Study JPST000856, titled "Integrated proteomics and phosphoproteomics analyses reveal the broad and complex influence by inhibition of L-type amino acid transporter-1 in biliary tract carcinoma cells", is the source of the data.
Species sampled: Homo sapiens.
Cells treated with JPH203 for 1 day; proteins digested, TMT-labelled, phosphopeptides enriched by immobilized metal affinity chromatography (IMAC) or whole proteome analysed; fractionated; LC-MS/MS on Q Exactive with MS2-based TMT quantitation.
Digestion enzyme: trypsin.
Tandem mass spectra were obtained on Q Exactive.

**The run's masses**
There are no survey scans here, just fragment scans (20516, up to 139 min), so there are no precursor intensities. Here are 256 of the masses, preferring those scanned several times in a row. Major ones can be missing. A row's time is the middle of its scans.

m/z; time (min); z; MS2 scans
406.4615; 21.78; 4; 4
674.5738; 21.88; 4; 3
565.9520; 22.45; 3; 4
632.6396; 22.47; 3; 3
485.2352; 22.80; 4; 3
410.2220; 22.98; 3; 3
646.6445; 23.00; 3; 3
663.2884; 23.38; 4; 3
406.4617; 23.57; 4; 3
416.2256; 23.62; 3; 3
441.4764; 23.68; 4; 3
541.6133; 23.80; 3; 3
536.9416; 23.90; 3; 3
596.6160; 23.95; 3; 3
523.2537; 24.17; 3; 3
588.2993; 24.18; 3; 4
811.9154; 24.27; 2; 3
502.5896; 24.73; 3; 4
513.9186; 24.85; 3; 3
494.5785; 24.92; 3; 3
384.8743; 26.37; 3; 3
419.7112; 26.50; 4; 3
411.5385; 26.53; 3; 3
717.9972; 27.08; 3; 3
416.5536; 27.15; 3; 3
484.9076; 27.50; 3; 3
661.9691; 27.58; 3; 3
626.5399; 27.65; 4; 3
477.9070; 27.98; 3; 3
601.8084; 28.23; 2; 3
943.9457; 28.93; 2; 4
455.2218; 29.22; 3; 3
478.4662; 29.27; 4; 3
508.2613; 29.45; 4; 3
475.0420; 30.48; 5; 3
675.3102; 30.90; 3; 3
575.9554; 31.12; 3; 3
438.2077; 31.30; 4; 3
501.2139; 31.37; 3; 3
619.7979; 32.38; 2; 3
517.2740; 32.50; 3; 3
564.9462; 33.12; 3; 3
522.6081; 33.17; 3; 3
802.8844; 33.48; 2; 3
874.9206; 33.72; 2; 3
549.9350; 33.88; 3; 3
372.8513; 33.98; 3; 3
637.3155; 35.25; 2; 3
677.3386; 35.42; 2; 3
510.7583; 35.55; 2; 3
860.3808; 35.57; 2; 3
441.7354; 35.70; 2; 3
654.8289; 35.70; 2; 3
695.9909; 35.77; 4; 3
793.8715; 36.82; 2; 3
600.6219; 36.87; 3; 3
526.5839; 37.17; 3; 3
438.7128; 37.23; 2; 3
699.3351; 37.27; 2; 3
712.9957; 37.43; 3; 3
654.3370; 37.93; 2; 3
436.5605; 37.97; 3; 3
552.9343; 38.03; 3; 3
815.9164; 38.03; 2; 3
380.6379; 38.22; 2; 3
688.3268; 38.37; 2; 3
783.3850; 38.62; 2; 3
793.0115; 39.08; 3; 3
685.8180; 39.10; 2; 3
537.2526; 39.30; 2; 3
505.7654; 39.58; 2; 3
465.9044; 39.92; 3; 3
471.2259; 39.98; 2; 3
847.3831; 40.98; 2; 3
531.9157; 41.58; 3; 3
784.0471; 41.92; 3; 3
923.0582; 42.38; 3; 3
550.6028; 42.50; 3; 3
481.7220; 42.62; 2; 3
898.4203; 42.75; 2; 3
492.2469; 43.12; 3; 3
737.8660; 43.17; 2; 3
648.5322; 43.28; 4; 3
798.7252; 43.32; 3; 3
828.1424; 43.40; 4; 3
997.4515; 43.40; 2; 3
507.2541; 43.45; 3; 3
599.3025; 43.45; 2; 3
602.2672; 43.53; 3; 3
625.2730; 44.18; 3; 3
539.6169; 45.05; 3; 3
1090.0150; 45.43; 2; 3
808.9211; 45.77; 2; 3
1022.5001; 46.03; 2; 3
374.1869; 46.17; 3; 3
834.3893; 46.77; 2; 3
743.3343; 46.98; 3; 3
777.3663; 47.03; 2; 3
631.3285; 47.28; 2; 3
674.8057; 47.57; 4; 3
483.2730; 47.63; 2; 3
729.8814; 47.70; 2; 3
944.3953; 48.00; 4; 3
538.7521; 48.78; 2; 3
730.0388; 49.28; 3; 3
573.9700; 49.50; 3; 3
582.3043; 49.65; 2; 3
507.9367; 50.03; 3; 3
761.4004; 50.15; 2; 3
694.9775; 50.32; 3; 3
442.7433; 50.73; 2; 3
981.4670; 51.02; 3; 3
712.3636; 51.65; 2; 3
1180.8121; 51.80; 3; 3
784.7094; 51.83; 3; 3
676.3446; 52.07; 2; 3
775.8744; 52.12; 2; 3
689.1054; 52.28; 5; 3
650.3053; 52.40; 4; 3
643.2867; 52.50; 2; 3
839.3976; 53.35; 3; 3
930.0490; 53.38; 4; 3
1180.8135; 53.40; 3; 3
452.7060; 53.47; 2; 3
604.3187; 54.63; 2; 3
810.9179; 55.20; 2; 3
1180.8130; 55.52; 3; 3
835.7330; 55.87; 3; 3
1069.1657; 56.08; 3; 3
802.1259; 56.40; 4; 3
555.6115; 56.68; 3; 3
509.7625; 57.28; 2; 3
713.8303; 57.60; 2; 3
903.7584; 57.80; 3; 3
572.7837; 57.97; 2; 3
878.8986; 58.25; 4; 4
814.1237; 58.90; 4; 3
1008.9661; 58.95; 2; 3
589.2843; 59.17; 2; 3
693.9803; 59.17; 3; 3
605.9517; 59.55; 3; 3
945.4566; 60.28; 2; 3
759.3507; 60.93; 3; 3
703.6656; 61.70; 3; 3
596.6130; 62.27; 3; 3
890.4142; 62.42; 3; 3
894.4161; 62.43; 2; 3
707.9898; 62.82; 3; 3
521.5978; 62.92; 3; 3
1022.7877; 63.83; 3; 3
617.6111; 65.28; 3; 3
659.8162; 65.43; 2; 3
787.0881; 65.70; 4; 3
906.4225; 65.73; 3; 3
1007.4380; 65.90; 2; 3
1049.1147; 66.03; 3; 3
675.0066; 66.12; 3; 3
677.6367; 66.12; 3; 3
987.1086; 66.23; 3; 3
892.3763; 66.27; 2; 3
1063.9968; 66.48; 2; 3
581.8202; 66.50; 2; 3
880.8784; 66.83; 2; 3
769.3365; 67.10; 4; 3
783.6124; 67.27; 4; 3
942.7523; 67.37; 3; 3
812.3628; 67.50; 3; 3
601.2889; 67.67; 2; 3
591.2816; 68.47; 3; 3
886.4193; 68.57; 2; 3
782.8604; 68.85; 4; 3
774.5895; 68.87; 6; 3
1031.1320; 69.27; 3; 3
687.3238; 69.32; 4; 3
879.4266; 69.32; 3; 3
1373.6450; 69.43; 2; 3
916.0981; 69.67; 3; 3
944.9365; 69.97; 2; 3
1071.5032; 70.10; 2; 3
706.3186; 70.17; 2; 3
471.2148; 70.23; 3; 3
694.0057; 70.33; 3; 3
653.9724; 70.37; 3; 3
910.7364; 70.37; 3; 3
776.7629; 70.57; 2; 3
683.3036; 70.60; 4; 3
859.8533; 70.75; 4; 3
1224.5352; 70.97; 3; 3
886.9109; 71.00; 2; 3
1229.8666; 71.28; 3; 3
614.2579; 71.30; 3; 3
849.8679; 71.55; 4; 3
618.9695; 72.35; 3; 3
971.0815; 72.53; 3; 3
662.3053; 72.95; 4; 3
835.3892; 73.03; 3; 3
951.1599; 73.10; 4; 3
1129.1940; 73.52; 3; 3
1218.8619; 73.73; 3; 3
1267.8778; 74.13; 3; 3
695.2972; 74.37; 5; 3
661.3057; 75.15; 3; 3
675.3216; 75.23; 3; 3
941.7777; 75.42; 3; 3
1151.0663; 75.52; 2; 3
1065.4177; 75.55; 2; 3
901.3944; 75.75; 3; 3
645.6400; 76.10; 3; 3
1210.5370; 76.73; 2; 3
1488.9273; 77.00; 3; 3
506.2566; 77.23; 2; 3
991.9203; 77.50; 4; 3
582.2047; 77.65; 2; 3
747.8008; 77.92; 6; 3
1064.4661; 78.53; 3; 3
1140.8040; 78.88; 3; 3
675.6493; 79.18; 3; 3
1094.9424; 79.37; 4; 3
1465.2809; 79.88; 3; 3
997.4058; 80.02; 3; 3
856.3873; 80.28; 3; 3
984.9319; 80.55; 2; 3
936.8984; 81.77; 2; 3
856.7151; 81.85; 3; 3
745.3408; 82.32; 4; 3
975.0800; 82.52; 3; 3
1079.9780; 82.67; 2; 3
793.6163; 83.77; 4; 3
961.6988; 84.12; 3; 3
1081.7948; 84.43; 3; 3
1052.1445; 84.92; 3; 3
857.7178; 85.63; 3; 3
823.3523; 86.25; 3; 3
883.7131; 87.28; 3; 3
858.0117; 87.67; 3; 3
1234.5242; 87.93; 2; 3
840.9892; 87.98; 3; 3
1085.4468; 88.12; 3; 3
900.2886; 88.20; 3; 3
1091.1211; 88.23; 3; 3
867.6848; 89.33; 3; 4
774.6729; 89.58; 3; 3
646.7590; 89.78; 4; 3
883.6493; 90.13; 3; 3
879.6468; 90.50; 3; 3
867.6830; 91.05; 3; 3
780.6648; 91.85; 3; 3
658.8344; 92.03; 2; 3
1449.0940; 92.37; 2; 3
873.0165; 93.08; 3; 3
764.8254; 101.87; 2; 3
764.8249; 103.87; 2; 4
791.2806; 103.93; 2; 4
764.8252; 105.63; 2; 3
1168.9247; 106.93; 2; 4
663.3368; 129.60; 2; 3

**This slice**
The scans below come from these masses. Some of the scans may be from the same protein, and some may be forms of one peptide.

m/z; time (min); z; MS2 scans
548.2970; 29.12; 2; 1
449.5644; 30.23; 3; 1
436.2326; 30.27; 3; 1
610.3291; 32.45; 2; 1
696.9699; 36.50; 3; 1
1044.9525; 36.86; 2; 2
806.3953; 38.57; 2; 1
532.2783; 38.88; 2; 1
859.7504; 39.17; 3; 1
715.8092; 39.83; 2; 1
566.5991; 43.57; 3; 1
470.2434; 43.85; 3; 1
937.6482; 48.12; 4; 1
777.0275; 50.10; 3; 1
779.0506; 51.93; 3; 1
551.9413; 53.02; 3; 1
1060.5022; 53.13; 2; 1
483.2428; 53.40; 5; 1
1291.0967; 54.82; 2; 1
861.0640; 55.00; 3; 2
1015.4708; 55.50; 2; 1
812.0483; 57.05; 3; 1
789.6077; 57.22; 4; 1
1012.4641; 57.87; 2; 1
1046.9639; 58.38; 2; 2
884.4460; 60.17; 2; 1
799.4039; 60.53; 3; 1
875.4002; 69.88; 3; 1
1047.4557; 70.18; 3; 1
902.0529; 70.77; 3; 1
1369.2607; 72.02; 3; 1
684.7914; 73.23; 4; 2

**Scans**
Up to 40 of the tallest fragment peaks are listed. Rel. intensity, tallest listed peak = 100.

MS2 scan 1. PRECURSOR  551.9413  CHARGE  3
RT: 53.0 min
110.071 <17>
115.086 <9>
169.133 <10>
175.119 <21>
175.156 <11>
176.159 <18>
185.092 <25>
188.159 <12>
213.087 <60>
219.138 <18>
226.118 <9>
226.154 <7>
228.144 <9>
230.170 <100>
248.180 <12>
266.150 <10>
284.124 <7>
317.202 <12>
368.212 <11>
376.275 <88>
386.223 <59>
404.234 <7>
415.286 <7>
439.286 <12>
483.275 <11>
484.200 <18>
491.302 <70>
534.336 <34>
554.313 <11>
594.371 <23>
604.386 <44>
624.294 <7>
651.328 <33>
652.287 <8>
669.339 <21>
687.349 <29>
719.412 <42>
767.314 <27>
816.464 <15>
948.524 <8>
Annotation: [(376.275, "y1"), (491.302, "y2"), (604.386, "y3"), (719.412, "y4"), (816.464, "y5"), (317.202, "b1"), (484.200, "b2"), (652.287, "b4"), (767.314, "b5"), (386.223, "b2-H3PO4"), (483.275, "b3-H3PO4"), (554.313, "b4-H3PO4"), (669.339, "b5-H3PO4"), (624.294, "a4"), (185.092, "int. PD-CO"), (213.087, "int. PD"), (284.124, "int. PAD"), (230.170, "cleaved tag")]
Likeliest peptide: (tmt)-SS(ph)PADAPDIDK(tmt) - confident, 99%

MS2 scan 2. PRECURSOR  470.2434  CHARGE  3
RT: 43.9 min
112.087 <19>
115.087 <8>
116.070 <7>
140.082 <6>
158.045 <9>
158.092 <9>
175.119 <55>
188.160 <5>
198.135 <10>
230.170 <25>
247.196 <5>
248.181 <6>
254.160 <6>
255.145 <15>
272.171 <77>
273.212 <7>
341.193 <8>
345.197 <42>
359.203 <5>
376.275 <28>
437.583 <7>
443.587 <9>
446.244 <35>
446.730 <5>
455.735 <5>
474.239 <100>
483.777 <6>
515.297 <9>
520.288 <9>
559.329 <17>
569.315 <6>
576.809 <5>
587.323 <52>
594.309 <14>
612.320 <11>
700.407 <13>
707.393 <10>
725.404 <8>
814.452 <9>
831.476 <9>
Annotation: [(175.119, "y1"), (272.171, "y2"), (345.197, "b1"), (474.239, "b2"), (587.323, "b3"), (700.407, "b4"), (814.452, "b5"), (158.092, "y1-NH3"), (254.160, "y2-H2O"), (255.145, "y2-NH3"), (341.193, "y3-H3PO4"), (483.777, "y8-H3PO4 2+"), (569.315, "b3-H2O"), (520.288, "b7-H3PO4 2+"), (446.244, "a2"), (559.329, "a3"), (437.583, "precursor-H3PO4 3+"), (112.087, "immonium R-NH3"), (230.170, "cleaved tag")]
Likeliest peptide: (tmt)-DEILNRS(ph)PR - confident, 99%

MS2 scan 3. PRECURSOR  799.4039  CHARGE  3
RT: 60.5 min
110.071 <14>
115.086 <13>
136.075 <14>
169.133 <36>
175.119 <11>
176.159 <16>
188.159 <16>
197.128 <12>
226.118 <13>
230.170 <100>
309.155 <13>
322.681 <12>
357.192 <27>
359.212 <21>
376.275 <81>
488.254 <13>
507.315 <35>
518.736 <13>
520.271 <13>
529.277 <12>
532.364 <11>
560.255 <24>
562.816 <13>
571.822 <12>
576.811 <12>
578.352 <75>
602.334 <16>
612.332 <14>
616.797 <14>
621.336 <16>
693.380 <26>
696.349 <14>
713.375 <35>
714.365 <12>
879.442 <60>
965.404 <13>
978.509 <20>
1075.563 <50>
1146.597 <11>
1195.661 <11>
Annotation: [(376.275, "y1"), (507.315, "y2"), (578.352, "y3"), (693.380, "y4"), (879.442, "y6"), (978.509, "y7"), (1075.563, "y8"), (1146.597, "y9"), (359.212, "b1"), (488.254, "b2"), (322.681, "b3 2+"), (518.736, "b6 2+"), (529.277, "y8-H2O 2+"), (621.336, "y10-H2O 2+"), (713.375, "b4-H3PO4"), (357.192, "b4-H3PO4 2+"), (520.271, "b7-H3PO4 2+"), (560.255, "b7-H2O 2+"), (576.811, "b8-H3PO4 2+"), (616.797, "b8-H2O 2+"), (612.332, "b9-H3PO4 2+"), (169.133, "int. PV-CO"), (197.128, "int. PV"), (226.118, "int. PQ"), (230.170, "cleaved tag")]
Likeliest peptide: (tmt)-EERS(ph)PQTLAPVGEDAMK(tmt) - confident, 99%

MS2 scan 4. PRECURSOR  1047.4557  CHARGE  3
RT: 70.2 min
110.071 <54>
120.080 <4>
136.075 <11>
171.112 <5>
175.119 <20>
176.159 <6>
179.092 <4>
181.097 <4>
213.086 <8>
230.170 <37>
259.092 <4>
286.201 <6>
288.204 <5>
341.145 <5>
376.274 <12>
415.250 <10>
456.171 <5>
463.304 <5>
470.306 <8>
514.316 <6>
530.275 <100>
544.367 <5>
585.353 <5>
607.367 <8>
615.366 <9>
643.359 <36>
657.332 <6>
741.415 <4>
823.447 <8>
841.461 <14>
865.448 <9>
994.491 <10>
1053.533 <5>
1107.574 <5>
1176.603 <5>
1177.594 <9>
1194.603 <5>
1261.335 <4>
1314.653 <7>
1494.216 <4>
Annotation: [(175.119, "y1"), (288.204, "y2"), (415.250, "b2"), (530.275, "b3"), (643.359, "b4"), (841.461, "b6"), (1053.533, "b8"), (470.306, "y4-H3PO4"), (607.367, "y5-H3PO4"), (865.448, "y7-H3PO4"), (994.491, "y8-H3PO4"), (1107.574, "y9-H3PO4"), (1194.603, "y10-H3PO4"), (823.447, "b6-H2O"), (615.366, "a4"), (213.086, "int. PD"), (259.092, "int. EE"), (341.145, "int. PDQ"), (456.171, "int. PDQD"), (110.071, "immonium H"), (136.075, "immonium Y"), (230.170, "cleaved tag")]
Likeliest peptide: (tmt)-GQDLPTPDQDNGY(ph)HSLEEEHS(ph)LLR at M+1 - fairly confident, 85% or (tmt)-GQDLPTPDQDNGYHS(ph)LEEEHS(ph)LLR at M+1 - doubtful, 15%
Positional isomers that this scan does not fully resolve.

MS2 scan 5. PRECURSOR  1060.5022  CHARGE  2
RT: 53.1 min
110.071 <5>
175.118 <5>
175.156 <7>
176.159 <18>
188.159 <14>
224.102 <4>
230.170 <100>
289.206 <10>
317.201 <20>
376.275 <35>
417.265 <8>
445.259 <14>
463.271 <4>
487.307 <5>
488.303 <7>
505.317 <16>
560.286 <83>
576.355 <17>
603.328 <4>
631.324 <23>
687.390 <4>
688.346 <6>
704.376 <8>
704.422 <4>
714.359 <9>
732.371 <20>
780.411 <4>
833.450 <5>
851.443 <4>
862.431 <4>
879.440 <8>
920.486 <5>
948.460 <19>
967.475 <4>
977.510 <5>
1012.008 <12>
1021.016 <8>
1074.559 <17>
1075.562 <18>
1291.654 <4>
Annotation: [(376.275, "y1"), (505.317, "y2"), (576.355, "y3"), (833.450, "y5"), (920.486, "y6"), (977.510, "y7"), (1074.559, "y8"), (317.201, "b1"), (445.259, "b2"), (560.286, "b3"), (631.324, "b4"), (732.371, "b5"), (879.440, "b6"), (487.307, "y2-H2O"), (687.390, "y4-NH3"), (714.359, "b5-H2O"), (948.460, "b7-H3PO4"), (289.206, "a1"), (417.265, "a2"), (603.328, "a4"), (704.376, "a5"), (851.443, "a6"), (230.170, "cleaved tag"), (1075.562, "y8 iso1")]
Likeliest peptide: (tmt)-SQDATFS(ph)PGSEQAEK(tmt) - confident, 99%

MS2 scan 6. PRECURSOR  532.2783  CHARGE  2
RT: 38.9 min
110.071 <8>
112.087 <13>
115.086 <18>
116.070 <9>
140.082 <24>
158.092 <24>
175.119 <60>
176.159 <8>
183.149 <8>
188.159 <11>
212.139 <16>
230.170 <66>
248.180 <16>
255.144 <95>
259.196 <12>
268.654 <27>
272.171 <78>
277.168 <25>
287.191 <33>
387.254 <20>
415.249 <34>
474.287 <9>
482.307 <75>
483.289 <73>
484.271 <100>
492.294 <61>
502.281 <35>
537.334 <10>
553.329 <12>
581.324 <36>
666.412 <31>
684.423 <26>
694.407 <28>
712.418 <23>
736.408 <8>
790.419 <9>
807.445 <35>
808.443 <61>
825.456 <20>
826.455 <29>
Annotation: [(175.119, "y1"), (272.171, "y2"), (482.307, "y4"), (287.191, "b1"), (415.249, "b2"), (158.092, "y1-NH3"), (255.144, "y2-NH3"), (484.271, "b3-H3PO4"), (581.324, "b4-H3PO4"), (694.407, "b5-H3PO4"), (259.196, "a1"), (387.254, "a2"), (483.289, "precursor-H3PO4 2+"), (112.087, "immonium R-NH3"), (230.170, "cleaved tag")]
Likeliest peptide: (tmt)-GQS(ph)PLPR - confident, 99%

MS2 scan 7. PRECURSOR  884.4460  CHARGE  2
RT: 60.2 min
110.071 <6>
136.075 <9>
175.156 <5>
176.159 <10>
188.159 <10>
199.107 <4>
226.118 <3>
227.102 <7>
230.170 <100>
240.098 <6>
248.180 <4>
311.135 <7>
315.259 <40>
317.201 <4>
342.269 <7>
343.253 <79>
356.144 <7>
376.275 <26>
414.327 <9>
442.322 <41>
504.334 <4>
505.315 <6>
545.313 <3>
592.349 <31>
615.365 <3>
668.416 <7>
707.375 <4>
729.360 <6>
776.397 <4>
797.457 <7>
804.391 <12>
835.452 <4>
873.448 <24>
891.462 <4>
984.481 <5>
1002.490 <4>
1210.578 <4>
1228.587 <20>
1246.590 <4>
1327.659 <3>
Annotation: [(376.275, "y1"), (505.315, "y2"), (592.349, "y3"), (707.375, "y4"), (343.253, "b1"), (442.322, "b2"), (668.416, "b4"), (797.457, "b5"), (776.397, "y5-H3PO4"), (873.448, "y6-H3PO4"), (1002.490, "y7-H3PO4"), (1228.587, "y9-H3PO4"), (1327.659, "y10-H3PO4"), (315.259, "a1"), (414.327, "a2"), (835.452, "precursor-H3PO4 2+"), (199.107, "int. PE-CO"), (227.102, "int. PE"), (356.144, "int. PEE"), (230.170, "cleaved tag")]
Likeliest peptide: (tmt)-IVPEEPS(ph)DSEK(tmt) - confident, 99%

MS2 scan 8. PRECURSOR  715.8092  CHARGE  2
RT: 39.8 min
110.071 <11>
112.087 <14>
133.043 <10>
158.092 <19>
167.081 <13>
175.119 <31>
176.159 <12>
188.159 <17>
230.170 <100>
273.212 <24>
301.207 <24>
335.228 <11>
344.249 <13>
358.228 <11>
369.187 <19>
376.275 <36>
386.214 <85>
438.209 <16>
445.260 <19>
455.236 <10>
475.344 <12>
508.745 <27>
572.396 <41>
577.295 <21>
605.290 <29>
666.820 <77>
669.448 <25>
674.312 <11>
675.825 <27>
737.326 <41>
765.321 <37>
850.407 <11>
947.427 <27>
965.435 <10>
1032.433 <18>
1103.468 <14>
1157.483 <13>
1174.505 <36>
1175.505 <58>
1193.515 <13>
Annotation: [(175.119, "y1"), (386.214, "y4"), (301.207, "b1"), (358.228, "b2"), (445.260, "b3"), (605.290, "b4"), (765.321, "b5"), (158.092, "y1-NH3"), (369.187, "y4-NH3"), (455.236, "y5-H3PO4"), (1032.433, "y10-H3PO4"), (947.427, "b7-H3PO4"), (273.212, "a1"), (577.295, "a4"), (737.326, "a5"), (666.820, "precursor-H3PO4 2+"), (112.087, "immonium R-NH3"), (133.043, "immonium C(cam)"), (230.170, "cleaved tag")]
Likeliest peptide: (tmt)-AGSC(cam)C(cam)LS(ph)PGGR - confident, 99%

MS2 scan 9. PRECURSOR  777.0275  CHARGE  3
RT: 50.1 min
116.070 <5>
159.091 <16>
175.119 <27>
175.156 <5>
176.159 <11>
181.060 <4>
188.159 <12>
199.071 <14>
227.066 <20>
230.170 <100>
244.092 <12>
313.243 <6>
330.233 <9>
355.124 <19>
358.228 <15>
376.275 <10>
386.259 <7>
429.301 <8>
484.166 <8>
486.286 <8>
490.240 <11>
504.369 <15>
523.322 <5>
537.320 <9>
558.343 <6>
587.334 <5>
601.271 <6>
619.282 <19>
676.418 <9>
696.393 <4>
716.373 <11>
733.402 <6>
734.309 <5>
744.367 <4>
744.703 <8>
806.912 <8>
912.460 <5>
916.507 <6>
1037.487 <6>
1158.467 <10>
Annotation: [(175.119, "y1"), (490.240, "y3"), (619.282, "y4"), (734.309, "y5"), (358.228, "b1"), (486.286, "b2"), (587.334, "b3"), (716.373, "b4"), (537.320, "b5 2+"), (601.271, "y4-H2O"), (1158.467, "y9-H3PO4"), (806.912, "b10-H3PO4 2+"), (330.233, "a1"), (744.367, "precursor-H3PO4 3+"), (159.091, "immonium W"), (230.170, "cleaved tag"), (744.703, "precursor-H3PO4 3+ iso1")]
Likeliest peptide: (tmt)-QQTEK(tmt)PES(ph)EDEWER - confident, 99%

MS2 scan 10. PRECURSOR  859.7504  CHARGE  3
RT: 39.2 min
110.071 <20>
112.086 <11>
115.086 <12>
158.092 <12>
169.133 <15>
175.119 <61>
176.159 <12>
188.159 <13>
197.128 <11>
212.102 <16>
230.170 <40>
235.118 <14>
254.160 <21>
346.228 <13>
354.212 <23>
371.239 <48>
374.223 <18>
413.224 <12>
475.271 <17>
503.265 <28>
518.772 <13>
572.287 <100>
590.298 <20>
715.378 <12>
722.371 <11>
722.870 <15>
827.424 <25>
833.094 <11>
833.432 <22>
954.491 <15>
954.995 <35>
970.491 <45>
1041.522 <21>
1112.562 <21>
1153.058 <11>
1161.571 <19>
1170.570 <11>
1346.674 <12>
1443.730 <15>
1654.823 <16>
Annotation: [(175.119, "y1"), (371.239, "y3"), (715.378, "y6"), (970.491, "y9"), (1041.522, "y10"), (1112.562, "y11"), (1346.674, "y13"), (1443.730, "y14"), (722.371, "y14 2+"), (1654.823, "y16"), (954.491, "y18 2+"), (374.223, "b2"), (503.265, "b3"), (158.092, "y1-NH3"), (354.212, "y3-NH3"), (572.287, "b4-H3PO4"), (413.224, "b6-H3PO4 2+"), (518.772, "b8-H3PO4 2+"), (346.228, "a2"), (475.271, "a3"), (169.133, "int. PV-CO"), (197.128, "int. PV"), (212.102, "int. PN"), (235.118, "int. PH"), (254.160, "int. PR"), (110.071, "immonium H"), (112.086, "immonium R-NH3"), (230.170, "cleaved tag"), (722.870, "y14 2+ iso1")]
Likeliest peptide: (tmt)-GSES(ph)PRPNPPHAAPTGSQEPVR - confident, 99%

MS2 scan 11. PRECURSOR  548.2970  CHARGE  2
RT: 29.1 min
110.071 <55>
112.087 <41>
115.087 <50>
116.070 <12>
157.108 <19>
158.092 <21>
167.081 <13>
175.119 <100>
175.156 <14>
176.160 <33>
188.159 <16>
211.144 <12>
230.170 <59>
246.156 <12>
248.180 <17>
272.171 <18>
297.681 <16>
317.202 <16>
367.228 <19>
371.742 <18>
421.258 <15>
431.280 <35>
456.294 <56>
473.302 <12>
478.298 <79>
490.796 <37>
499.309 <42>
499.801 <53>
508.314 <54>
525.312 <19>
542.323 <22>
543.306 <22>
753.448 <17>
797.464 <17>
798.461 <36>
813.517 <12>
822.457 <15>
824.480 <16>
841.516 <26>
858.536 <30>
Annotation: [(175.119, "y1"), (246.156, "y2"), (456.294, "y4"), (317.202, "b1"), (473.302, "b2"), (157.108, "y1-H2O"), (158.092, "y1-NH3"), (525.312, "y5-H3PO4"), (542.323, "b3-H3PO4"), (499.309, "precursor-H3PO4 2+"), (112.087, "immonium R-NH3"), (230.170, "cleaved tag")]
Likeliest peptide: (tmt)-SRS(ph)PLAR - confident, 99%

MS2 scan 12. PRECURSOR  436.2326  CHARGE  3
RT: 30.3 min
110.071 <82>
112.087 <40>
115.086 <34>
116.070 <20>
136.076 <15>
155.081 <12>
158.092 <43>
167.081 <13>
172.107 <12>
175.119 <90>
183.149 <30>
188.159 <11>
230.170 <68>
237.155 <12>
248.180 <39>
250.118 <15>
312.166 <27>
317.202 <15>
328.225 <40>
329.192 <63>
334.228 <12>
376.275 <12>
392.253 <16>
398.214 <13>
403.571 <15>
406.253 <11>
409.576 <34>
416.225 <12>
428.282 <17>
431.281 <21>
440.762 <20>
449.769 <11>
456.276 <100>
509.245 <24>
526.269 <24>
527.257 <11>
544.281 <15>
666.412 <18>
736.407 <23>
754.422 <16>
Annotation: [(175.119, "y1"), (329.192, "y3"), (317.202, "b1"), (237.155, "b2 2+"), (406.253, "b5 2+"), (158.092, "y1-NH3"), (312.166, "y3-NH3"), (398.214, "y4-H3PO4"), (526.269, "y5-H3PO4"), (736.407, "y7-H3PO4"), (456.276, "b2-NH3"), (666.412, "b4-NH3"), (440.762, "b6-H3PO4 2+"), (403.571, "precursor-H3PO4 3+"), (155.081, "int. PG"), (112.087, "immonium R-NH3"), (230.170, "cleaved tag")]
Likeliest peptide: (tmt)-SRPIQS(ph)PGR - confident, 98%

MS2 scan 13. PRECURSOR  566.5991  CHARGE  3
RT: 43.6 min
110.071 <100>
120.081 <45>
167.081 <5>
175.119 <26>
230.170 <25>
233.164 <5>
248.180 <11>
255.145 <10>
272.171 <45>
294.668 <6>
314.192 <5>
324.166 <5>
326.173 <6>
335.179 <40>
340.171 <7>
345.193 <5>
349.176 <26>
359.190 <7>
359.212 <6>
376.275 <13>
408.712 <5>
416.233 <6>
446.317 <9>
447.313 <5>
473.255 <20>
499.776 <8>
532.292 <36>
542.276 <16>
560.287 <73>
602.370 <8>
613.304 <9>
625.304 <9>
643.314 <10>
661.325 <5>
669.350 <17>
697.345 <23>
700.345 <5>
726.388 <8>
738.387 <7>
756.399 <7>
Annotation: [(175.119, "y1"), (272.171, "y2"), (359.212, "b1"), (416.233, "b2"), (473.255, "b3"), (560.287, "b4"), (697.345, "b5"), (349.176, "b5 2+"), (255.145, "y2-NH3"), (643.314, "y6-H3PO4"), (756.399, "y7-H3PO4"), (542.276, "b4-H2O"), (340.171, "b5-H2O 2+"), (532.292, "a4"), (669.350, "a5"), (110.071, "immonium H"), (120.081, "immonium F"), (230.170, "cleaved tag")]
Likeliest peptide: (tmt)-EGGSHFINTSS(ph)PR - leaning, 80% or (tmt)-EGGSHFINTS(ph)SPR - doubtful, 10% or (tmt)-EGGSHFINT(ph)SSPR - doubtful, 10%
Positional isomers that this scan does not fully resolve.

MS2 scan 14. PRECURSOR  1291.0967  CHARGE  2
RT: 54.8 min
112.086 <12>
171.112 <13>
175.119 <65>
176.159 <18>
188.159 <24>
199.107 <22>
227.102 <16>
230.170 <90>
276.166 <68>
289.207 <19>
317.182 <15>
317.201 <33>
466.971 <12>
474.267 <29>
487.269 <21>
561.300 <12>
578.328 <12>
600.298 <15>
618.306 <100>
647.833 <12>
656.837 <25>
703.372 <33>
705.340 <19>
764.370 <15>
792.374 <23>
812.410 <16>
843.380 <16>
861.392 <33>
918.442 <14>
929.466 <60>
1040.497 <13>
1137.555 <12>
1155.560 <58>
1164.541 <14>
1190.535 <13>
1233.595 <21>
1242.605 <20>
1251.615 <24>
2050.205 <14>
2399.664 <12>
Annotation: [(175.119, "y1"), (276.166, "y2"), (474.267, "y4"), (561.300, "y5"), (703.372, "y7"), (929.466, "y9"), (1155.560, "y11"), (317.201, "b1"), (618.306, "b3"), (705.340, "b4"), (792.374, "b5"), (1040.497, "y10-H2O"), (1137.555, "y11-H2O"), (600.298, "b3-H2O"), (861.392, "b6-H3PO4"), (289.207, "a1"), (171.112, "int. PT-CO"), (199.107, "int. PT"), (227.102, "int. PE"), (112.086, "immonium R-NH3"), (230.170, "cleaved tag")]
Likeliest peptide: (tmt)-SWDSSS(ph)PVDRPEPEAASPTTR - fairly confident, 95%

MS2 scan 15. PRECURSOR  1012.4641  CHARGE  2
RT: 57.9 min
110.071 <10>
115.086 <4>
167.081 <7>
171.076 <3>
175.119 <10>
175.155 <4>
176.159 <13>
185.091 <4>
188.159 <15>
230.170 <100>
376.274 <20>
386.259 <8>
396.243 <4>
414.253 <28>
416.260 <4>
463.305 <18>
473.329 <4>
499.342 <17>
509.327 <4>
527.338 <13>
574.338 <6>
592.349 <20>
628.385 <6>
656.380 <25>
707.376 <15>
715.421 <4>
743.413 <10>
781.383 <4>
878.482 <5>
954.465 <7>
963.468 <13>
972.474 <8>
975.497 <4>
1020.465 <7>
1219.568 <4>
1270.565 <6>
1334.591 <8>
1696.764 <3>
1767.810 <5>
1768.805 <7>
Annotation: [(376.274, "y1"), (463.305, "y2"), (592.349, "y3"), (707.376, "y4"), (414.253, "b2"), (527.338, "b3"), (656.380, "b4"), (743.413, "b5"), (574.338, "y3-H2O"), (1020.465, "y7-H3PO4"), (1270.565, "y9-H3PO4"), (396.243, "b2-H2O"), (509.327, "b3-H2O"), (975.497, "b7-H3PO4"), (1219.568, "b9-H3PO4"), (1334.591, "b10-H3PO4"), (386.259, "a2"), (499.342, "a3"), (628.385, "a4"), (715.421, "a5"), (963.468, "precursor-H3PO4 2+"), (230.170, "cleaved tag")]
Likeliest peptide: (tmt)-PSIESYS(ph)EDDESK(tmt) - confident, 99%

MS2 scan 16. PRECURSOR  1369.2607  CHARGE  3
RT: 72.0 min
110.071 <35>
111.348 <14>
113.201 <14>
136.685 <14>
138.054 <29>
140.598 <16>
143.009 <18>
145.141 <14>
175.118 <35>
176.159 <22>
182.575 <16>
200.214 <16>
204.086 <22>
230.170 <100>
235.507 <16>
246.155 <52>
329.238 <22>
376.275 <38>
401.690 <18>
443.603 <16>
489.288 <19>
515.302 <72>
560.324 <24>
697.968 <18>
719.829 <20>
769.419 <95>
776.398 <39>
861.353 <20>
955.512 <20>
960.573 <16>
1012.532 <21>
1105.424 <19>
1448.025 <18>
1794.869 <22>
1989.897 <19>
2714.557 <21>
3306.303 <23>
Annotation: [(175.118, "y1"), (246.155, "y2"), (769.419, "y7"), (955.512, "y9"), (1012.532, "y10"), (329.238, "b1"), (515.302, "b3"), (776.398, "b6"), (110.071, "immonium H"), (230.170, "cleaved tag")]
Likeliest peptide: (tmt)-VADSSSFDEDSSDALS(ph)PEQPASHES(ph)QGSVPSPLEAR at M+1 - doubtful, 10% or (tmt)-VADSSSFDEDS(ph)SDALS(ph)PEQPASHESQGSVPSPLEAR at M+1 - doubtful, 5% or (tmt)-VADSSSFDEDSSDALS(ph)PEQPAS(ph)HESQGSVPSPLEAR at M+1 - doubtful, 5% or (tmt)-VADSSSFDEDSS(ph)DALS(ph)PEQPASHESQGSVPSPLEAR at M+1 - doubtful, 5%
Positional isomers that this scan does not fully resolve.

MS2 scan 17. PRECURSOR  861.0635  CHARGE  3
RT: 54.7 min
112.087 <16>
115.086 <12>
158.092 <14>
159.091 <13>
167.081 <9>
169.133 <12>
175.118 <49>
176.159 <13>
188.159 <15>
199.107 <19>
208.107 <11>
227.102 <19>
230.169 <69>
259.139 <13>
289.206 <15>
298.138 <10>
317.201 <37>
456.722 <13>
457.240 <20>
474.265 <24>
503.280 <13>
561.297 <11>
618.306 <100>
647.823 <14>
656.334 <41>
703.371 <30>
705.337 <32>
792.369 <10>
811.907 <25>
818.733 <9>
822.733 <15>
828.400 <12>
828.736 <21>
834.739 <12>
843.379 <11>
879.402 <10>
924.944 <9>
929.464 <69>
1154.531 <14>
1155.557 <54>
Same neutral mass as scan 14, in a different charge state and at about the same time. Recurring here: that scan's b4, b5, y1, y4, y5, y7, y9 and y11.
Annotation: [(175.118, "y1"), (474.265, "y4"), (561.297, "y5"), (703.371, "y7"), (929.464, "y9"), (1155.557, "y11"), (656.334, "y12 2+"), (811.907, "y15 2+"), (317.201, "b1"), (503.280, "b2"), (618.306, "b3"), (705.337, "b4"), (792.369, "b5"), (158.092, "y1-NH3"), (259.139, "y2-NH3"), (457.240, "y4-NH3"), (456.722, "y9-NH3 2+"), (647.823, "y12-NH3 2+"), (289.206, "a1"), (828.400, "precursor-H3PO4 3+"), (199.107, "int. PT"), (227.102, "int. PE"), (298.138, "int. PEA"), (112.087, "immonium R-NH3"), (159.091, "immonium W"), (230.169, "cleaved tag"), (828.736, "precursor-H3PO4 3+ iso1")]
Likeliest peptide: (tmt)-SWDSSS(ph)PVDRPEPEAASPTTR - confident, 98%

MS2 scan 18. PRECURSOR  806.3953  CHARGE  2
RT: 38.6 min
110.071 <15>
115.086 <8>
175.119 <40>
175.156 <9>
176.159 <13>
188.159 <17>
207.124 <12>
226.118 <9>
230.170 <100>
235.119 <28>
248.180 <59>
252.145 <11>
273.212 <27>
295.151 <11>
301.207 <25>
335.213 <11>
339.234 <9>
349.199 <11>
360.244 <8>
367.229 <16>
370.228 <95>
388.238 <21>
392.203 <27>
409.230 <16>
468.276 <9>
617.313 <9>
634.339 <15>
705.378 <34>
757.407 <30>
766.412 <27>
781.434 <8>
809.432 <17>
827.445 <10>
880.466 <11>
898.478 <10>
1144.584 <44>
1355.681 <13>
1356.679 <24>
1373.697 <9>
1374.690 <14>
Annotation: [(175.119, "y1"), (409.230, "y3"), (634.339, "y5"), (705.378, "y6"), (1144.584, "y10"), (301.207, "b1"), (295.151, "y2-NH3"), (392.203, "y3-NH3"), (617.313, "y5-NH3"), (370.228, "b2-H3PO4"), (809.432, "b6-H3PO4"), (880.466, "b7-H3PO4"), (273.212, "a1"), (757.407, "precursor-H3PO4 2+"), (207.124, "int. PH-CO"), (226.118, "int. PQ"), (235.119, "int. PH"), (110.071, "immonium H"), (230.170, "cleaved tag")]
Likeliest peptide: (tmt)-AS(ph)PNVEAPQPHR - confident, 99%

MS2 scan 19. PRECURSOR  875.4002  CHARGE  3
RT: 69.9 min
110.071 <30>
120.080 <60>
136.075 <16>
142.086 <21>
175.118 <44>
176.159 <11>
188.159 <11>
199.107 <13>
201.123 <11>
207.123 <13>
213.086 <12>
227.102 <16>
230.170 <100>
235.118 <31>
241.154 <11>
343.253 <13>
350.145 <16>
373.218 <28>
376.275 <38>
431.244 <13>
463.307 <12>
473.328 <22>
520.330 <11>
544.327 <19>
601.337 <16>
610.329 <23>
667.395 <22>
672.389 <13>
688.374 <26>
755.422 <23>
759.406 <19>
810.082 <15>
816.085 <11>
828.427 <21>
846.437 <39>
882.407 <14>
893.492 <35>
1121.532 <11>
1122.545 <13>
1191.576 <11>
Annotation: [(175.118, "y1"), (373.218, "y3"), (343.253, "b1"), (601.337, "b3"), (688.374, "b4"), (759.406, "b5"), (846.437, "b6"), (1122.545, "b8"), (610.329, "y6-H3PO4"), (828.427, "b6-H2O"), (1191.576, "b9-H2O"), (120.080, "immonium F"), (230.170, "cleaved tag")]
Likeliest peptide: (tmt)-LEESASFESLS(ph)PSSRPAS(ph)PTR - tentative, 40% or (tmt)-LEESASFESLSPSS(ph)RPAS(ph)PTR - doubtful, 15% or (tmt)-LEESASFESLSPS(ph)SRPAS(ph)PTR - doubtful, 15% or (tmt)-LEESASFES(ph)LSPSSRPAS(ph)PTR - doubtful, 10%
Positional isomers that this scan does not fully resolve.

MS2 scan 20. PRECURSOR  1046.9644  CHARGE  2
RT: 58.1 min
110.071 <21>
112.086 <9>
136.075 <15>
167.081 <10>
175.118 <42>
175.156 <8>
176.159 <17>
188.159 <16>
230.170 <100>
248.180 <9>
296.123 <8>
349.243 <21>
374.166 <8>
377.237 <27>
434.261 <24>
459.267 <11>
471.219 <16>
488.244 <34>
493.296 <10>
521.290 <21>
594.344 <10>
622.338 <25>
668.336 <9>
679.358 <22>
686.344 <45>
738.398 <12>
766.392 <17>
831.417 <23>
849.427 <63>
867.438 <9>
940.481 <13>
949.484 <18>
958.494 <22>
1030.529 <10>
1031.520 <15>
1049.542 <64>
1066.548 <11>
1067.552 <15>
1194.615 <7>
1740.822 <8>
Annotation: [(175.118, "y1"), (488.244, "y4"), (686.344, "y6"), (377.237, "b1"), (434.261, "b2"), (521.290, "b3"), (622.338, "b4"), (679.358, "b5"), (766.392, "b6"), (374.166, "y3-NH3"), (471.219, "y4-NH3"), (668.336, "y6-H2O"), (849.427, "b7-H3PO4"), (349.243, "a1"), (493.296, "a3"), (594.344, "a4"), (738.398, "a6"), (112.086, "immonium R-NH3"), (230.170, "cleaved tag")]
Likeliest peptide: (tmt)-FGSTGST(ph)PPVS(ph)PTPSER - tentative, 60% or (tmt)-FGSTGSTPPVS(ph)PT(ph)PSER - doubtful, 35%
Positional isomers that this scan does not fully resolve.

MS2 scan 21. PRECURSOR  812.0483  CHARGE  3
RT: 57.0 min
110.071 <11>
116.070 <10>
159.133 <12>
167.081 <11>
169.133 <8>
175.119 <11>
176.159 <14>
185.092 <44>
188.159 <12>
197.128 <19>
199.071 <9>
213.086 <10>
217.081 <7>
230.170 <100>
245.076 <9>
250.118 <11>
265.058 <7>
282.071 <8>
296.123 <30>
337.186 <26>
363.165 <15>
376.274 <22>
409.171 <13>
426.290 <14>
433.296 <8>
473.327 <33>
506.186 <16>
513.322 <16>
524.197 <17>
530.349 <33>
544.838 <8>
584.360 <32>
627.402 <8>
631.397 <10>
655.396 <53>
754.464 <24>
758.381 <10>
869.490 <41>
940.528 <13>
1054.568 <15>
Annotation: -
Likeliest peptide: not identified

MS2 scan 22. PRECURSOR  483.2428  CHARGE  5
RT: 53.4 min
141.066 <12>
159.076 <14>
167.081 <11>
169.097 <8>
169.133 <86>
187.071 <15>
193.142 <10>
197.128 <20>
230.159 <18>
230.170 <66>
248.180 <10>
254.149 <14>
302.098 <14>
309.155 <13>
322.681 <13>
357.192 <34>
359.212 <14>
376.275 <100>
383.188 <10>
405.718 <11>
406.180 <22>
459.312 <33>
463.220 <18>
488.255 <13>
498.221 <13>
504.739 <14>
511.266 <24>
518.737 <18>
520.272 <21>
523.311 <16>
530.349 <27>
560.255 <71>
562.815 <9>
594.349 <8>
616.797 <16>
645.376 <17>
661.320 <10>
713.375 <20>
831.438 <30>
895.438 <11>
Against scan 3, this peptide measures about 15.99 Da heavier. The peaks in common include that scan's b1, b2, b3 2+, b6 2+ and y1. Shifted by that mass: that scan's y2 to 523.311, y3 to 594.349, y6 to 895.438.
Annotation: [(376.275, "y1"), (523.311, "y2"), (594.349, "y3"), (895.438, "y6"), (359.212, "b1"), (488.255, "b2"), (322.681, "b3 2+"), (406.180, "b4 2+"), (518.737, "b6 2+"), (661.320, "b9 2+"), (459.312, "y2-CH4SO"), (530.349, "y3-CH4SO"), (645.376, "y4-CH4SO"), (831.438, "y6-CH4SO"), (713.375, "b4-H3PO4"), (357.192, "b4-H3PO4 2+"), (405.718, "b5-H3PO4 2+"), (520.272, "b7-H3PO4 2+"), (560.255, "b7-H2O 2+"), (616.797, "b8-H2O 2+"), (159.076, "int. GE-CO"), (169.097, "int. AP"), (169.133, "int. PV-CO"), (187.071, "int. GE"), (197.128, "int. PV"), (254.149, "int. PVG"), (302.098, "int. GED"), (498.221, "int. PVGED"), (230.170, "cleaved tag")]
Likeliest peptide: (tmt)-EERS(ph)PQTLAPVGEDAM(ox)K(tmt) - confident, 99%

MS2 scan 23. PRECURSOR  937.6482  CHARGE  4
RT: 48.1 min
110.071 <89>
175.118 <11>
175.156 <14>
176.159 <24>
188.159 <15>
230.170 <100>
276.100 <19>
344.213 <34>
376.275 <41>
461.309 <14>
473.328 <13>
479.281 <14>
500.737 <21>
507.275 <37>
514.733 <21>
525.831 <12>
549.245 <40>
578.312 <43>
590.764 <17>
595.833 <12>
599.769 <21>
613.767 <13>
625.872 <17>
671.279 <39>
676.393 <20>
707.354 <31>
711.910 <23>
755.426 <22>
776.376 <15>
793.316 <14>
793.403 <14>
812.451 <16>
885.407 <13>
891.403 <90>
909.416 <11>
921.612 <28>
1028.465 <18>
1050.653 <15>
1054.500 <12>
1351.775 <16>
Annotation: [(376.275, "y1"), (921.612, "y4"), (461.309, "y4 2+"), (1050.653, "y5"), (525.831, "y5 2+"), (625.872, "y7 2+"), (1351.775, "y8"), (676.393, "y8 2+"), (711.910, "y9 2+"), (755.426, "y10 2+"), (812.451, "y11 2+"), (344.213, "b1"), (507.275, "b2"), (578.312, "b3"), (707.354, "b4"), (776.376, "b5-H3PO4"), (891.403, "b6-H3PO4"), (1028.465, "b7-H3PO4"), (514.733, "b7-H3PO4 2+"), (479.281, "a2"), (110.071, "immonium H"), (230.170, "cleaved tag")]
Likeliest peptide: (tmt)-NYAES(ph)DHS(ph)EDEDNDNNSATAEESTK(tmt)K(tmt) - fairly confident, 85% or (tmt)-NYAES(ph)DHSEDEDNDNNS(ph)ATAEESTK(tmt)K(tmt) - doubtful, 10%
Positional isomers that this scan does not fully resolve.

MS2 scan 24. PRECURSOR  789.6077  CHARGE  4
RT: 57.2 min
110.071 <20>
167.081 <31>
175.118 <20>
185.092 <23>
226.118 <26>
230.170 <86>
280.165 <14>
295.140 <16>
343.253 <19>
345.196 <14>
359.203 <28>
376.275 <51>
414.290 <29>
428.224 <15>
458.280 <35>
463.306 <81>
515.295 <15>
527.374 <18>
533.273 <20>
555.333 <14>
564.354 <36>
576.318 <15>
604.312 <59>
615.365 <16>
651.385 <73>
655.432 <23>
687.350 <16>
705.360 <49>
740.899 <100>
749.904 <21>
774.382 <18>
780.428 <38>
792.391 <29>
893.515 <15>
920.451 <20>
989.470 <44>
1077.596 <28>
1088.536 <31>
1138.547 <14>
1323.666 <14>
Annotation: [(376.275, "y1"), (463.306, "y2"), (564.354, "y3"), (651.385, "y4"), (780.428, "y5"), (893.515, "y6"), (1077.596, "y8"), (345.196, "b1"), (533.273, "b3"), (604.312, "b4"), (705.360, "b5"), (792.391, "b6"), (920.451, "b7"), (687.350, "b5-H2O"), (774.382, "b6-H2O"), (989.470, "b8-H3PO4"), (1088.536, "b9-H3PO4"), (576.318, "a4"), (167.081, "int. PS-H2O"), (185.092, "int. PS"), (226.118, "int. PQ"), (230.170, "cleaved tag")]
Likeliest peptide: (tmt)-DTSATSQS(ph)VN(deam)GS(ph)PQAEQPSLESTSK(tmt) - tentative, 50% or (tmt)-DTSATSQS(ph)VNGS(ph)PQAEQPSLESTSK(tmt) at M+1 - doubtful, 30%
Either deamidation, or the instrument picked a heavier isotope.

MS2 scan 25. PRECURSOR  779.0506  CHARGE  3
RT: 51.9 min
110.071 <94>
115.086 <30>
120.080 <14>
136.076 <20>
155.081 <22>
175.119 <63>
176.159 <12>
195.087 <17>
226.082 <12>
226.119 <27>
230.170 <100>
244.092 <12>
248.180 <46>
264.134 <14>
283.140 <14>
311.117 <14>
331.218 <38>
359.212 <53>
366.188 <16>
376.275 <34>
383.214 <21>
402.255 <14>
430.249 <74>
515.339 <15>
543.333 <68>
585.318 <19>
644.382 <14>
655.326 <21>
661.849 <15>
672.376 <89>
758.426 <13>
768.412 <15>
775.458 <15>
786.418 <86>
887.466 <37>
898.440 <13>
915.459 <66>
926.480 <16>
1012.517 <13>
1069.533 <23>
Annotation: [(175.119, "y1"), (331.218, "y2"), (359.212, "b1"), (430.249, "b2"), (543.333, "b3"), (672.376, "b4"), (786.418, "b5"), (915.459, "b6"), (1012.517, "b7"), (1069.533, "b8"), (585.318, "y6-H3PO4"), (661.849, "y14-H3PO4 2+"), (768.412, "b5-H2O"), (898.440, "b6-NH3"), (402.255, "a2"), (515.339, "a3"), (644.382, "a4"), (758.426, "a5"), (887.466, "a6"), (155.081, "int. PG"), (226.082, "int. EN-H2O"), (226.119, "int. PQ"), (244.092, "int. EN"), (283.140, "int. GPQ"), (230.170, "cleaved tag")]
Likeliest peptide: (tmt)-EALENEPGPQGTLSGAGS(ph)RR - leaning, 70% or (tmt)-EALENEPGPQGTLS(ph)GAGSRR - doubtful, 15% or (tmt)-EALENEPGPQGT(ph)LSGAGSRR - doubtful, 5%
Positional isomers that this scan does not fully resolve.

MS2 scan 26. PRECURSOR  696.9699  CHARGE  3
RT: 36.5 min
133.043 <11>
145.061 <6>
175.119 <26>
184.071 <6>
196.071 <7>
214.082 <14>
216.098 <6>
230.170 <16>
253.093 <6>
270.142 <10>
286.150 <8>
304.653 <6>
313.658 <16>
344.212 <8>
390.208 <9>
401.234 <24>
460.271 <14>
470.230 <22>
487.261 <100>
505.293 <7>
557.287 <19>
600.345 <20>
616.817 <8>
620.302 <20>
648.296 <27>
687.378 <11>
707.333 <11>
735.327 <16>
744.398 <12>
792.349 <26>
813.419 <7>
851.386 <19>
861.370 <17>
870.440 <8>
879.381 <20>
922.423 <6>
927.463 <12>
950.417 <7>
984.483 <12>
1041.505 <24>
Annotation: [(175.119, "y1"), (390.208, "y3"), (487.261, "y4"), (600.345, "y5"), (687.378, "y6"), (744.398, "y7"), (344.212, "b2"), (401.234, "b3"), (648.296, "b5"), (735.327, "b6"), (792.349, "b7"), (879.381, "b8"), (950.417, "b9"), (286.150, "y2-NH3"), (470.230, "y4-NH3"), (813.419, "y8-H3PO4"), (870.440, "y9-H3PO4"), (927.463, "y10-H3PO4"), (984.483, "y11-H3PO4"), (1041.505, "y12-H3PO4"), (861.370, "b8-H2O"), (620.302, "a5"), (707.333, "a6"), (851.386, "a8"), (922.423, "a9"), (145.061, "int. GS"), (216.098, "int. SQ"), (133.043, "immonium C(cam)"), (230.170, "cleaved tag")]
Likeliest peptide: (tmt)-GGGSC(cam)SGSAGGGGS(ph)GSLPSQR - confident, 98%

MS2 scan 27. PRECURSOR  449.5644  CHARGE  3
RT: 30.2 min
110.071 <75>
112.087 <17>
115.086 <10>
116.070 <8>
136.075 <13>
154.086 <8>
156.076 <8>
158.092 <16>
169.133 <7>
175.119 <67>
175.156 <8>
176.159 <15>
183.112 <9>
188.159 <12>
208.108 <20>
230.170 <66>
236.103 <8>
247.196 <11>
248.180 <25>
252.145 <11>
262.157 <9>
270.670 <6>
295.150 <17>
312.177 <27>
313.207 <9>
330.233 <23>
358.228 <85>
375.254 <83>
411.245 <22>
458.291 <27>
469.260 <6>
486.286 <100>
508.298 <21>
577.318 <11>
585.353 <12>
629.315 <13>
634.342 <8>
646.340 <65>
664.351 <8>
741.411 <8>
Annotation: [(175.119, "y1"), (312.177, "y2"), (411.245, "y3"), (508.298, "y4"), (358.228, "b1"), (486.286, "b2"), (585.353, "b3"), (158.092, "y1-NH3"), (295.150, "y2-NH3"), (577.318, "y5-H3PO4"), (664.351, "y6-H3PO4"), (469.260, "b2-NH3"), (741.411, "b5-H3PO4"), (330.233, "a1"), (458.291, "a2"), (110.071, "immonium H"), (112.087, "immonium R-NH3"), (230.170, "cleaved tag")]
Likeliest peptide: (tmt)-QQVSS(ph)PVHR - fairly confident, 90% or (tmt)-QQVS(ph)SPVHR - doubtful, 5%
Positional isomers that this scan does not fully resolve.

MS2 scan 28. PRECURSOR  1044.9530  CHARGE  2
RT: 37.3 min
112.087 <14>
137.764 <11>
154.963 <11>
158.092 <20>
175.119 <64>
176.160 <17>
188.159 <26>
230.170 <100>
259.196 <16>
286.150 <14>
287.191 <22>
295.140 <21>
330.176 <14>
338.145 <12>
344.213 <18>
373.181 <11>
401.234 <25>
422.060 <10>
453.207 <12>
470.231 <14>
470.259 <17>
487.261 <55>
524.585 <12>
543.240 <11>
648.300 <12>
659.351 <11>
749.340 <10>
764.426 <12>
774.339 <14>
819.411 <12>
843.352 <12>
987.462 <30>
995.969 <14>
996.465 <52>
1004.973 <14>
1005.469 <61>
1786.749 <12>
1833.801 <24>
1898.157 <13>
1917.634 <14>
Annotation: [(175.119, "y1"), (487.261, "y4"), (287.191, "b1"), (344.213, "b2"), (401.234, "b3"), (648.300, "b5"), (158.092, "y1-NH3"), (286.150, "y2-NH3"), (373.181, "y3-NH3"), (470.231, "y4-NH3"), (470.259, "b4-H2O"), (774.339, "b7-H3PO4"), (259.196, "a1"), (995.969, "precursor-H3PO4 2+"), (112.087, "immonium R-NH3"), (230.170, "cleaved tag")]
Likeliest peptide: (tmt)-GGGSC(cam)S(ph)GSAGGGGSGSLPSQR - tentative, 45% or (tmt)-GGGSC(cam)SGS(ph)AGGGGSGSLPSQR - doubtful, 20% or (tmt)-GGGS(ph)C(cam)SGSAGGGGSGSLPSQR - doubtful, 10% or (tmt)-GGGSC(cam)SGSAGGGGS(ph)GSLPSQR - doubtful, 5%
Positional isomers that this scan does not fully resolve.

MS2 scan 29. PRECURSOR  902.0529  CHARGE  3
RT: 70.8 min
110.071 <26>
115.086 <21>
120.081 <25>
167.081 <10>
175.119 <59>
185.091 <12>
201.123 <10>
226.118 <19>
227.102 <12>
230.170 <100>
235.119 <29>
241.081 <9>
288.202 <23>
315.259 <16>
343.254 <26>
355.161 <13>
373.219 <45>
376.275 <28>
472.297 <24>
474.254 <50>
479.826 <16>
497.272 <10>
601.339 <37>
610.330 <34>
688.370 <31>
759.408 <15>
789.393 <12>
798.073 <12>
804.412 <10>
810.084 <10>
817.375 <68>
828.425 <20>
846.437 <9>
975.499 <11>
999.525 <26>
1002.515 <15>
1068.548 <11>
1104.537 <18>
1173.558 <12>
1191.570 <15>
Annotation: [(175.119, "y1"), (373.219, "y3"), (343.254, "b1"), (472.297, "b2"), (601.339, "b3"), (688.370, "b4"), (759.408, "b5"), (846.437, "b6"), (610.330, "y6-H3PO4"), (828.425, "b6-H2O"), (975.499, "b7-H2O"), (1104.537, "b8-H2O"), (1191.570, "b9-H3PO4"), (315.259, "a1"), (167.081, "int. PS-H2O"), (185.091, "int. PS"), (120.081, "immonium F"), (230.170, "cleaved tag")]
Likeliest peptide: (tmt)-LEESASFES(ph)LS(ph)PSSRPAS(ph)PTR - doubtful, 30% or (tmt)-LEESASFESLS(ph)PSS(ph)RPAS(ph)PTR - doubtful, 20% or (tmt)-LEESASFESLS(ph)PS(ph)SRPAS(ph)PTR - doubtful, 15% or (tmt)-LEESASFES(ph)LSPSS(ph)RPAS(ph)PTR - doubtful, 10%
Positional isomers that this scan does not fully resolve.

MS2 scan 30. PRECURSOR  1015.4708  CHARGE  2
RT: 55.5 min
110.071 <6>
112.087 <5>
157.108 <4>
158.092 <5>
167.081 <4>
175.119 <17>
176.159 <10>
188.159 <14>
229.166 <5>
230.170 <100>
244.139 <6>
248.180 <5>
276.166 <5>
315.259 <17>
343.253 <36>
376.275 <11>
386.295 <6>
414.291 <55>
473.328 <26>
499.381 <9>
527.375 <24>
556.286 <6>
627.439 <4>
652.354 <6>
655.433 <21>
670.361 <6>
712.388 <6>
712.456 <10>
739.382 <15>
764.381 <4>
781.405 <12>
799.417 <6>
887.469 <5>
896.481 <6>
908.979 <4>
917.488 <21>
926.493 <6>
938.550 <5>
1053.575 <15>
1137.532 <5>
Annotation: [(175.119, "y1"), (343.253, "b1"), (414.291, "b2"), (527.375, "b3"), (655.433, "b4"), (712.456, "b5"), (938.550, "b7"), (1053.575, "b8"), (157.108, "y1-H2O"), (158.092, "y1-NH3"), (244.139, "y2-H3PO4"), (712.388, "y6-H3PO4"), (315.259, "a1"), (386.295, "a2"), (499.381, "a3"), (627.439, "a4"), (112.087, "immonium R-NH3"), (230.170, "cleaved tag")]
Likeliest peptide: (tmt)-LAIQGPEDS(ph)PSRQS(ph)R - leaning, 80% or (tmt)-LAIQGPEDS(ph)PS(ph)RQSR - doubtful, 15%
Positional isomers that this scan does not fully resolve.

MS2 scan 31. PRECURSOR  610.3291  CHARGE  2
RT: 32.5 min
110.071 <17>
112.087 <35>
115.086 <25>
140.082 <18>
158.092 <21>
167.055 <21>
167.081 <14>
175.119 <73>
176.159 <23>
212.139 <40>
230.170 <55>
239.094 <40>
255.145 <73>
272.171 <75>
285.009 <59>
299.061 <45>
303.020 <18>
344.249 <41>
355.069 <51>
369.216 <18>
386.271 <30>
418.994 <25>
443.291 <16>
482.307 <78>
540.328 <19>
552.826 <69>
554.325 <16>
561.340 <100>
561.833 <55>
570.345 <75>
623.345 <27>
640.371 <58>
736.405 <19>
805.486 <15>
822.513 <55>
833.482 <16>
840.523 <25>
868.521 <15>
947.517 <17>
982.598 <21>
Relative to scan 6, this peptide measures about 156.10 Da heavier. The peaks in common include that scan's y1, y2 and y4. Shifted by that mass: that scan's b1 to 443.291 (b2 here).
Annotation: [(175.119, "y1"), (272.171, "y2"), (482.307, "y4"), (386.271, "b1"), (443.291, "b2"), (158.092, "y1-NH3"), (255.145, "y2-NH3"), (736.405, "y7-H3PO4"), (554.325, "b3-NH3"), (640.371, "b4-H3PO4"), (369.216, "b5-H3PO4 2+"), (561.340, "precursor-H3PO4 2+"), (112.087, "immonium R-NH3"), (230.170, "cleaved tag")]
Likeliest peptide: (tmt)-RGQS(ph)PLPR - confident, 99%

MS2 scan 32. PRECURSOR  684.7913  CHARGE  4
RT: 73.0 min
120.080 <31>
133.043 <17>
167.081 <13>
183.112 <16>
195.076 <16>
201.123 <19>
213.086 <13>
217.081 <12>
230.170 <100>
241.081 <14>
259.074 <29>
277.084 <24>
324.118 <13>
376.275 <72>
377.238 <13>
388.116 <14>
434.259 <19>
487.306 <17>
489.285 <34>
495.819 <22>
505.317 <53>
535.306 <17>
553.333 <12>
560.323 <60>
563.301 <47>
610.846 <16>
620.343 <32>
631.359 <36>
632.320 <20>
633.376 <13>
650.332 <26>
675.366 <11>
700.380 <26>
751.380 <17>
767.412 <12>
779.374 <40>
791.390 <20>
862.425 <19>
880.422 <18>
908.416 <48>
Annotation: [(376.275, "y1"), (505.317, "y2"), (620.343, "y3"), (767.412, "y4"), (489.285, "b3"), (560.323, "b4"), (631.359, "b5"), (791.390, "b6"), (862.425, "b7"), (487.306, "y2-H2O"), (120.080, "immonium F"), (133.043, "immonium C(cam)"), (230.170, "cleaved tag")]
Likeliest peptide: (tmt)-TSAAAC(cam)AVT(ph)DLS(ph)DDSDFDEK(tmt) - tentative, 40% or (tmt)-TSAAAC(cam)AVTDLS(ph)DDS(ph)DFDEK(tmt) - doubtful, 25% or (tmt)-TSAAAC(cam)AVT(ph)DLSDDS(ph)DFDEK(tmt) - doubtful, 25%
Positional isomers that this scan does not fully resolve.

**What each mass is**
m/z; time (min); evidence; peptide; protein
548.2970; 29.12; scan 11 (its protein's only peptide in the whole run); (tmt)-SRS(ph)PLAR; FBXW8 (rests on one peptide)
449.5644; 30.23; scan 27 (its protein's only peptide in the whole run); (tmt)-QQVSS(ph)PVHR (site uncertain); ZKSCAN2 (rests on one peptide)
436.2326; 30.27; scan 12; (tmt)-SRPIQS(ph)PGR; APC
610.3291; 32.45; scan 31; (tmt)-RGQS(ph)PLPR; USB1
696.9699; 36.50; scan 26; (tmt)-GGGSC(cam)SGSAGGGGS(ph)GSLPSQR; CASC3
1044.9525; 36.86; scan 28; (tmt)-GGGSC(cam)S(ph)GSAGGGGSGSLPSQR (site uncertain); CASC3
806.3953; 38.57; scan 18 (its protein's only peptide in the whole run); (tmt)-AS(ph)PNVEAPQPHR; LRBA (rests on one peptide)
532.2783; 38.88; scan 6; (tmt)-GQS(ph)PLPR; USB1
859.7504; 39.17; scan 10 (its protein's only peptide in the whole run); (tmt)-GSES(ph)PRPNPPHAAPTGSQEPVR; TBC1D1 (rests on one peptide)
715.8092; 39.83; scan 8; (tmt)-AGSC(cam)C(cam)LS(ph)PGGR; MRTFA
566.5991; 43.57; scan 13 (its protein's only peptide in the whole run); (tmt)-EGGSHFINTSS(ph)PR (site uncertain); TBL1X (rests on one peptide)
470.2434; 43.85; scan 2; (tmt)-DEILNRS(ph)PR; CANX
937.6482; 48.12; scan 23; (tmt)-NYAES(ph)DHS(ph)EDEDNDNNSATAEESTK(tmt)K(tmt) (site uncertain); RERE
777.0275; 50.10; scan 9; (tmt)-QQTEK(tmt)PES(ph)EDEWER; DHX16
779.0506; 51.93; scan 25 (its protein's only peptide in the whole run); (tmt)-EALENEPGPQGTLSGAGS(ph)RR (site uncertain); BORCS6 (rests on one peptide)
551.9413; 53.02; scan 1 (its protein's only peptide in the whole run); (tmt)-SS(ph)PADAPDIDK(tmt); TTC28 (rests on one peptide)
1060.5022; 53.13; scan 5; (tmt)-SQDATFS(ph)PGSEQAEK(tmt); ZC3HC1
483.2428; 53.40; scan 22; (tmt)-EERS(ph)PQTLAPVGEDAM(ox)K(tmt); SYMPK
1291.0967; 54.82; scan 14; (tmt)-SWDSSS(ph)PVDRPEPEAASPTTR; ZC3HC1
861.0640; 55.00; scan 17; (tmt)-SWDSSS(ph)PVDRPEPEAASPTTR; ZC3HC1
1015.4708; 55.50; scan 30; (tmt)-LAIQGPEDS(ph)PSRQS(ph)R (site uncertain); MLF2
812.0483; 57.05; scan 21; not assigned; -
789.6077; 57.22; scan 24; (tmt)-DTSATSQS(ph)VN(deam)GS(ph)PQAEQPSLESTSK(tmt) (uncertain); ZC3HC1, if the peptide is right
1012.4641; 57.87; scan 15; (tmt)-PSIESYS(ph)EDDESK(tmt); APC
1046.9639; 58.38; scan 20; (tmt)-FGSTGST(ph)PPVS(ph)PTPSER (site uncertain); MRTFA
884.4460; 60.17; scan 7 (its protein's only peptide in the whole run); (tmt)-IVPEEPS(ph)DSEK(tmt); PPP1R15B (rests on one peptide)
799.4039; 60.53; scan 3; (tmt)-EERS(ph)PQTLAPVGEDAMK(tmt); SYMPK
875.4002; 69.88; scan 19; (tmt)-LEESASFESLS(ph)PSSRPAS(ph)PTR (site uncertain); APC
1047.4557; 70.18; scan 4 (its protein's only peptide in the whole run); (tmt)-GQDLPTPDQDNGY(ph)HSLEEEHS(ph)LLR at M+1 (site uncertain); PPP1R15B (rests on one peptide)
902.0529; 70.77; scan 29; (tmt)-LEESASFES(ph)LS(ph)PSSRPAS(ph)PTR (only a guess); APC, if the peptide is right
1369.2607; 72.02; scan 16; (tmt)-VADSSSFDEDSSDALS(ph)PEQPASHES(ph)QGSVPSPLEAR at M+1 (only a guess); MRTFA, if the peptide is right
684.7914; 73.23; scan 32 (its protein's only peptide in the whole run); (tmt)-TSAAAC(cam)AVT(ph)DLS(ph)DDSDFDEK(tmt) (site uncertain); UTP3 (rests on one peptide)

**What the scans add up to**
- Scans 4 and 7: 2 peptides of Protein phosphatase 1 regulatory subunit 15B (PPP1R15B, Q5SWA1). These scans cover residues 310-333 and 502-512 of its 713 residues.
- Scans 5, 14 and 17: 2 peptides of Zinc finger C3HC-type protein 1 (ZC3HC1, Q86WB0). These scans cover residues 329-343 and 354-374 of its 502 residues. Scan 24 may belong here too.
- Scans 6 and 31: 2 peptides of U6 snRNA phosphodiesterase 1 (USB1, Q9BQ65). These scans cover residues 33-40 of its 265 residues.
- Scans 8 and 20: 2 peptides of Myocardin-related transcription factor A (MRTFA, Q969V6). These scans cover residues 444-460 and 505-515 of its 931 residues. Scan 16 may belong here too.
- Scans 12, 15 and 19: 3 peptides of Adenomatous polyposis coli protein (APC, P25054). These scans cover residues 981-993, 2318-2326 and 2456-2476 of its 2843 residues. Scan 29 may belong here too.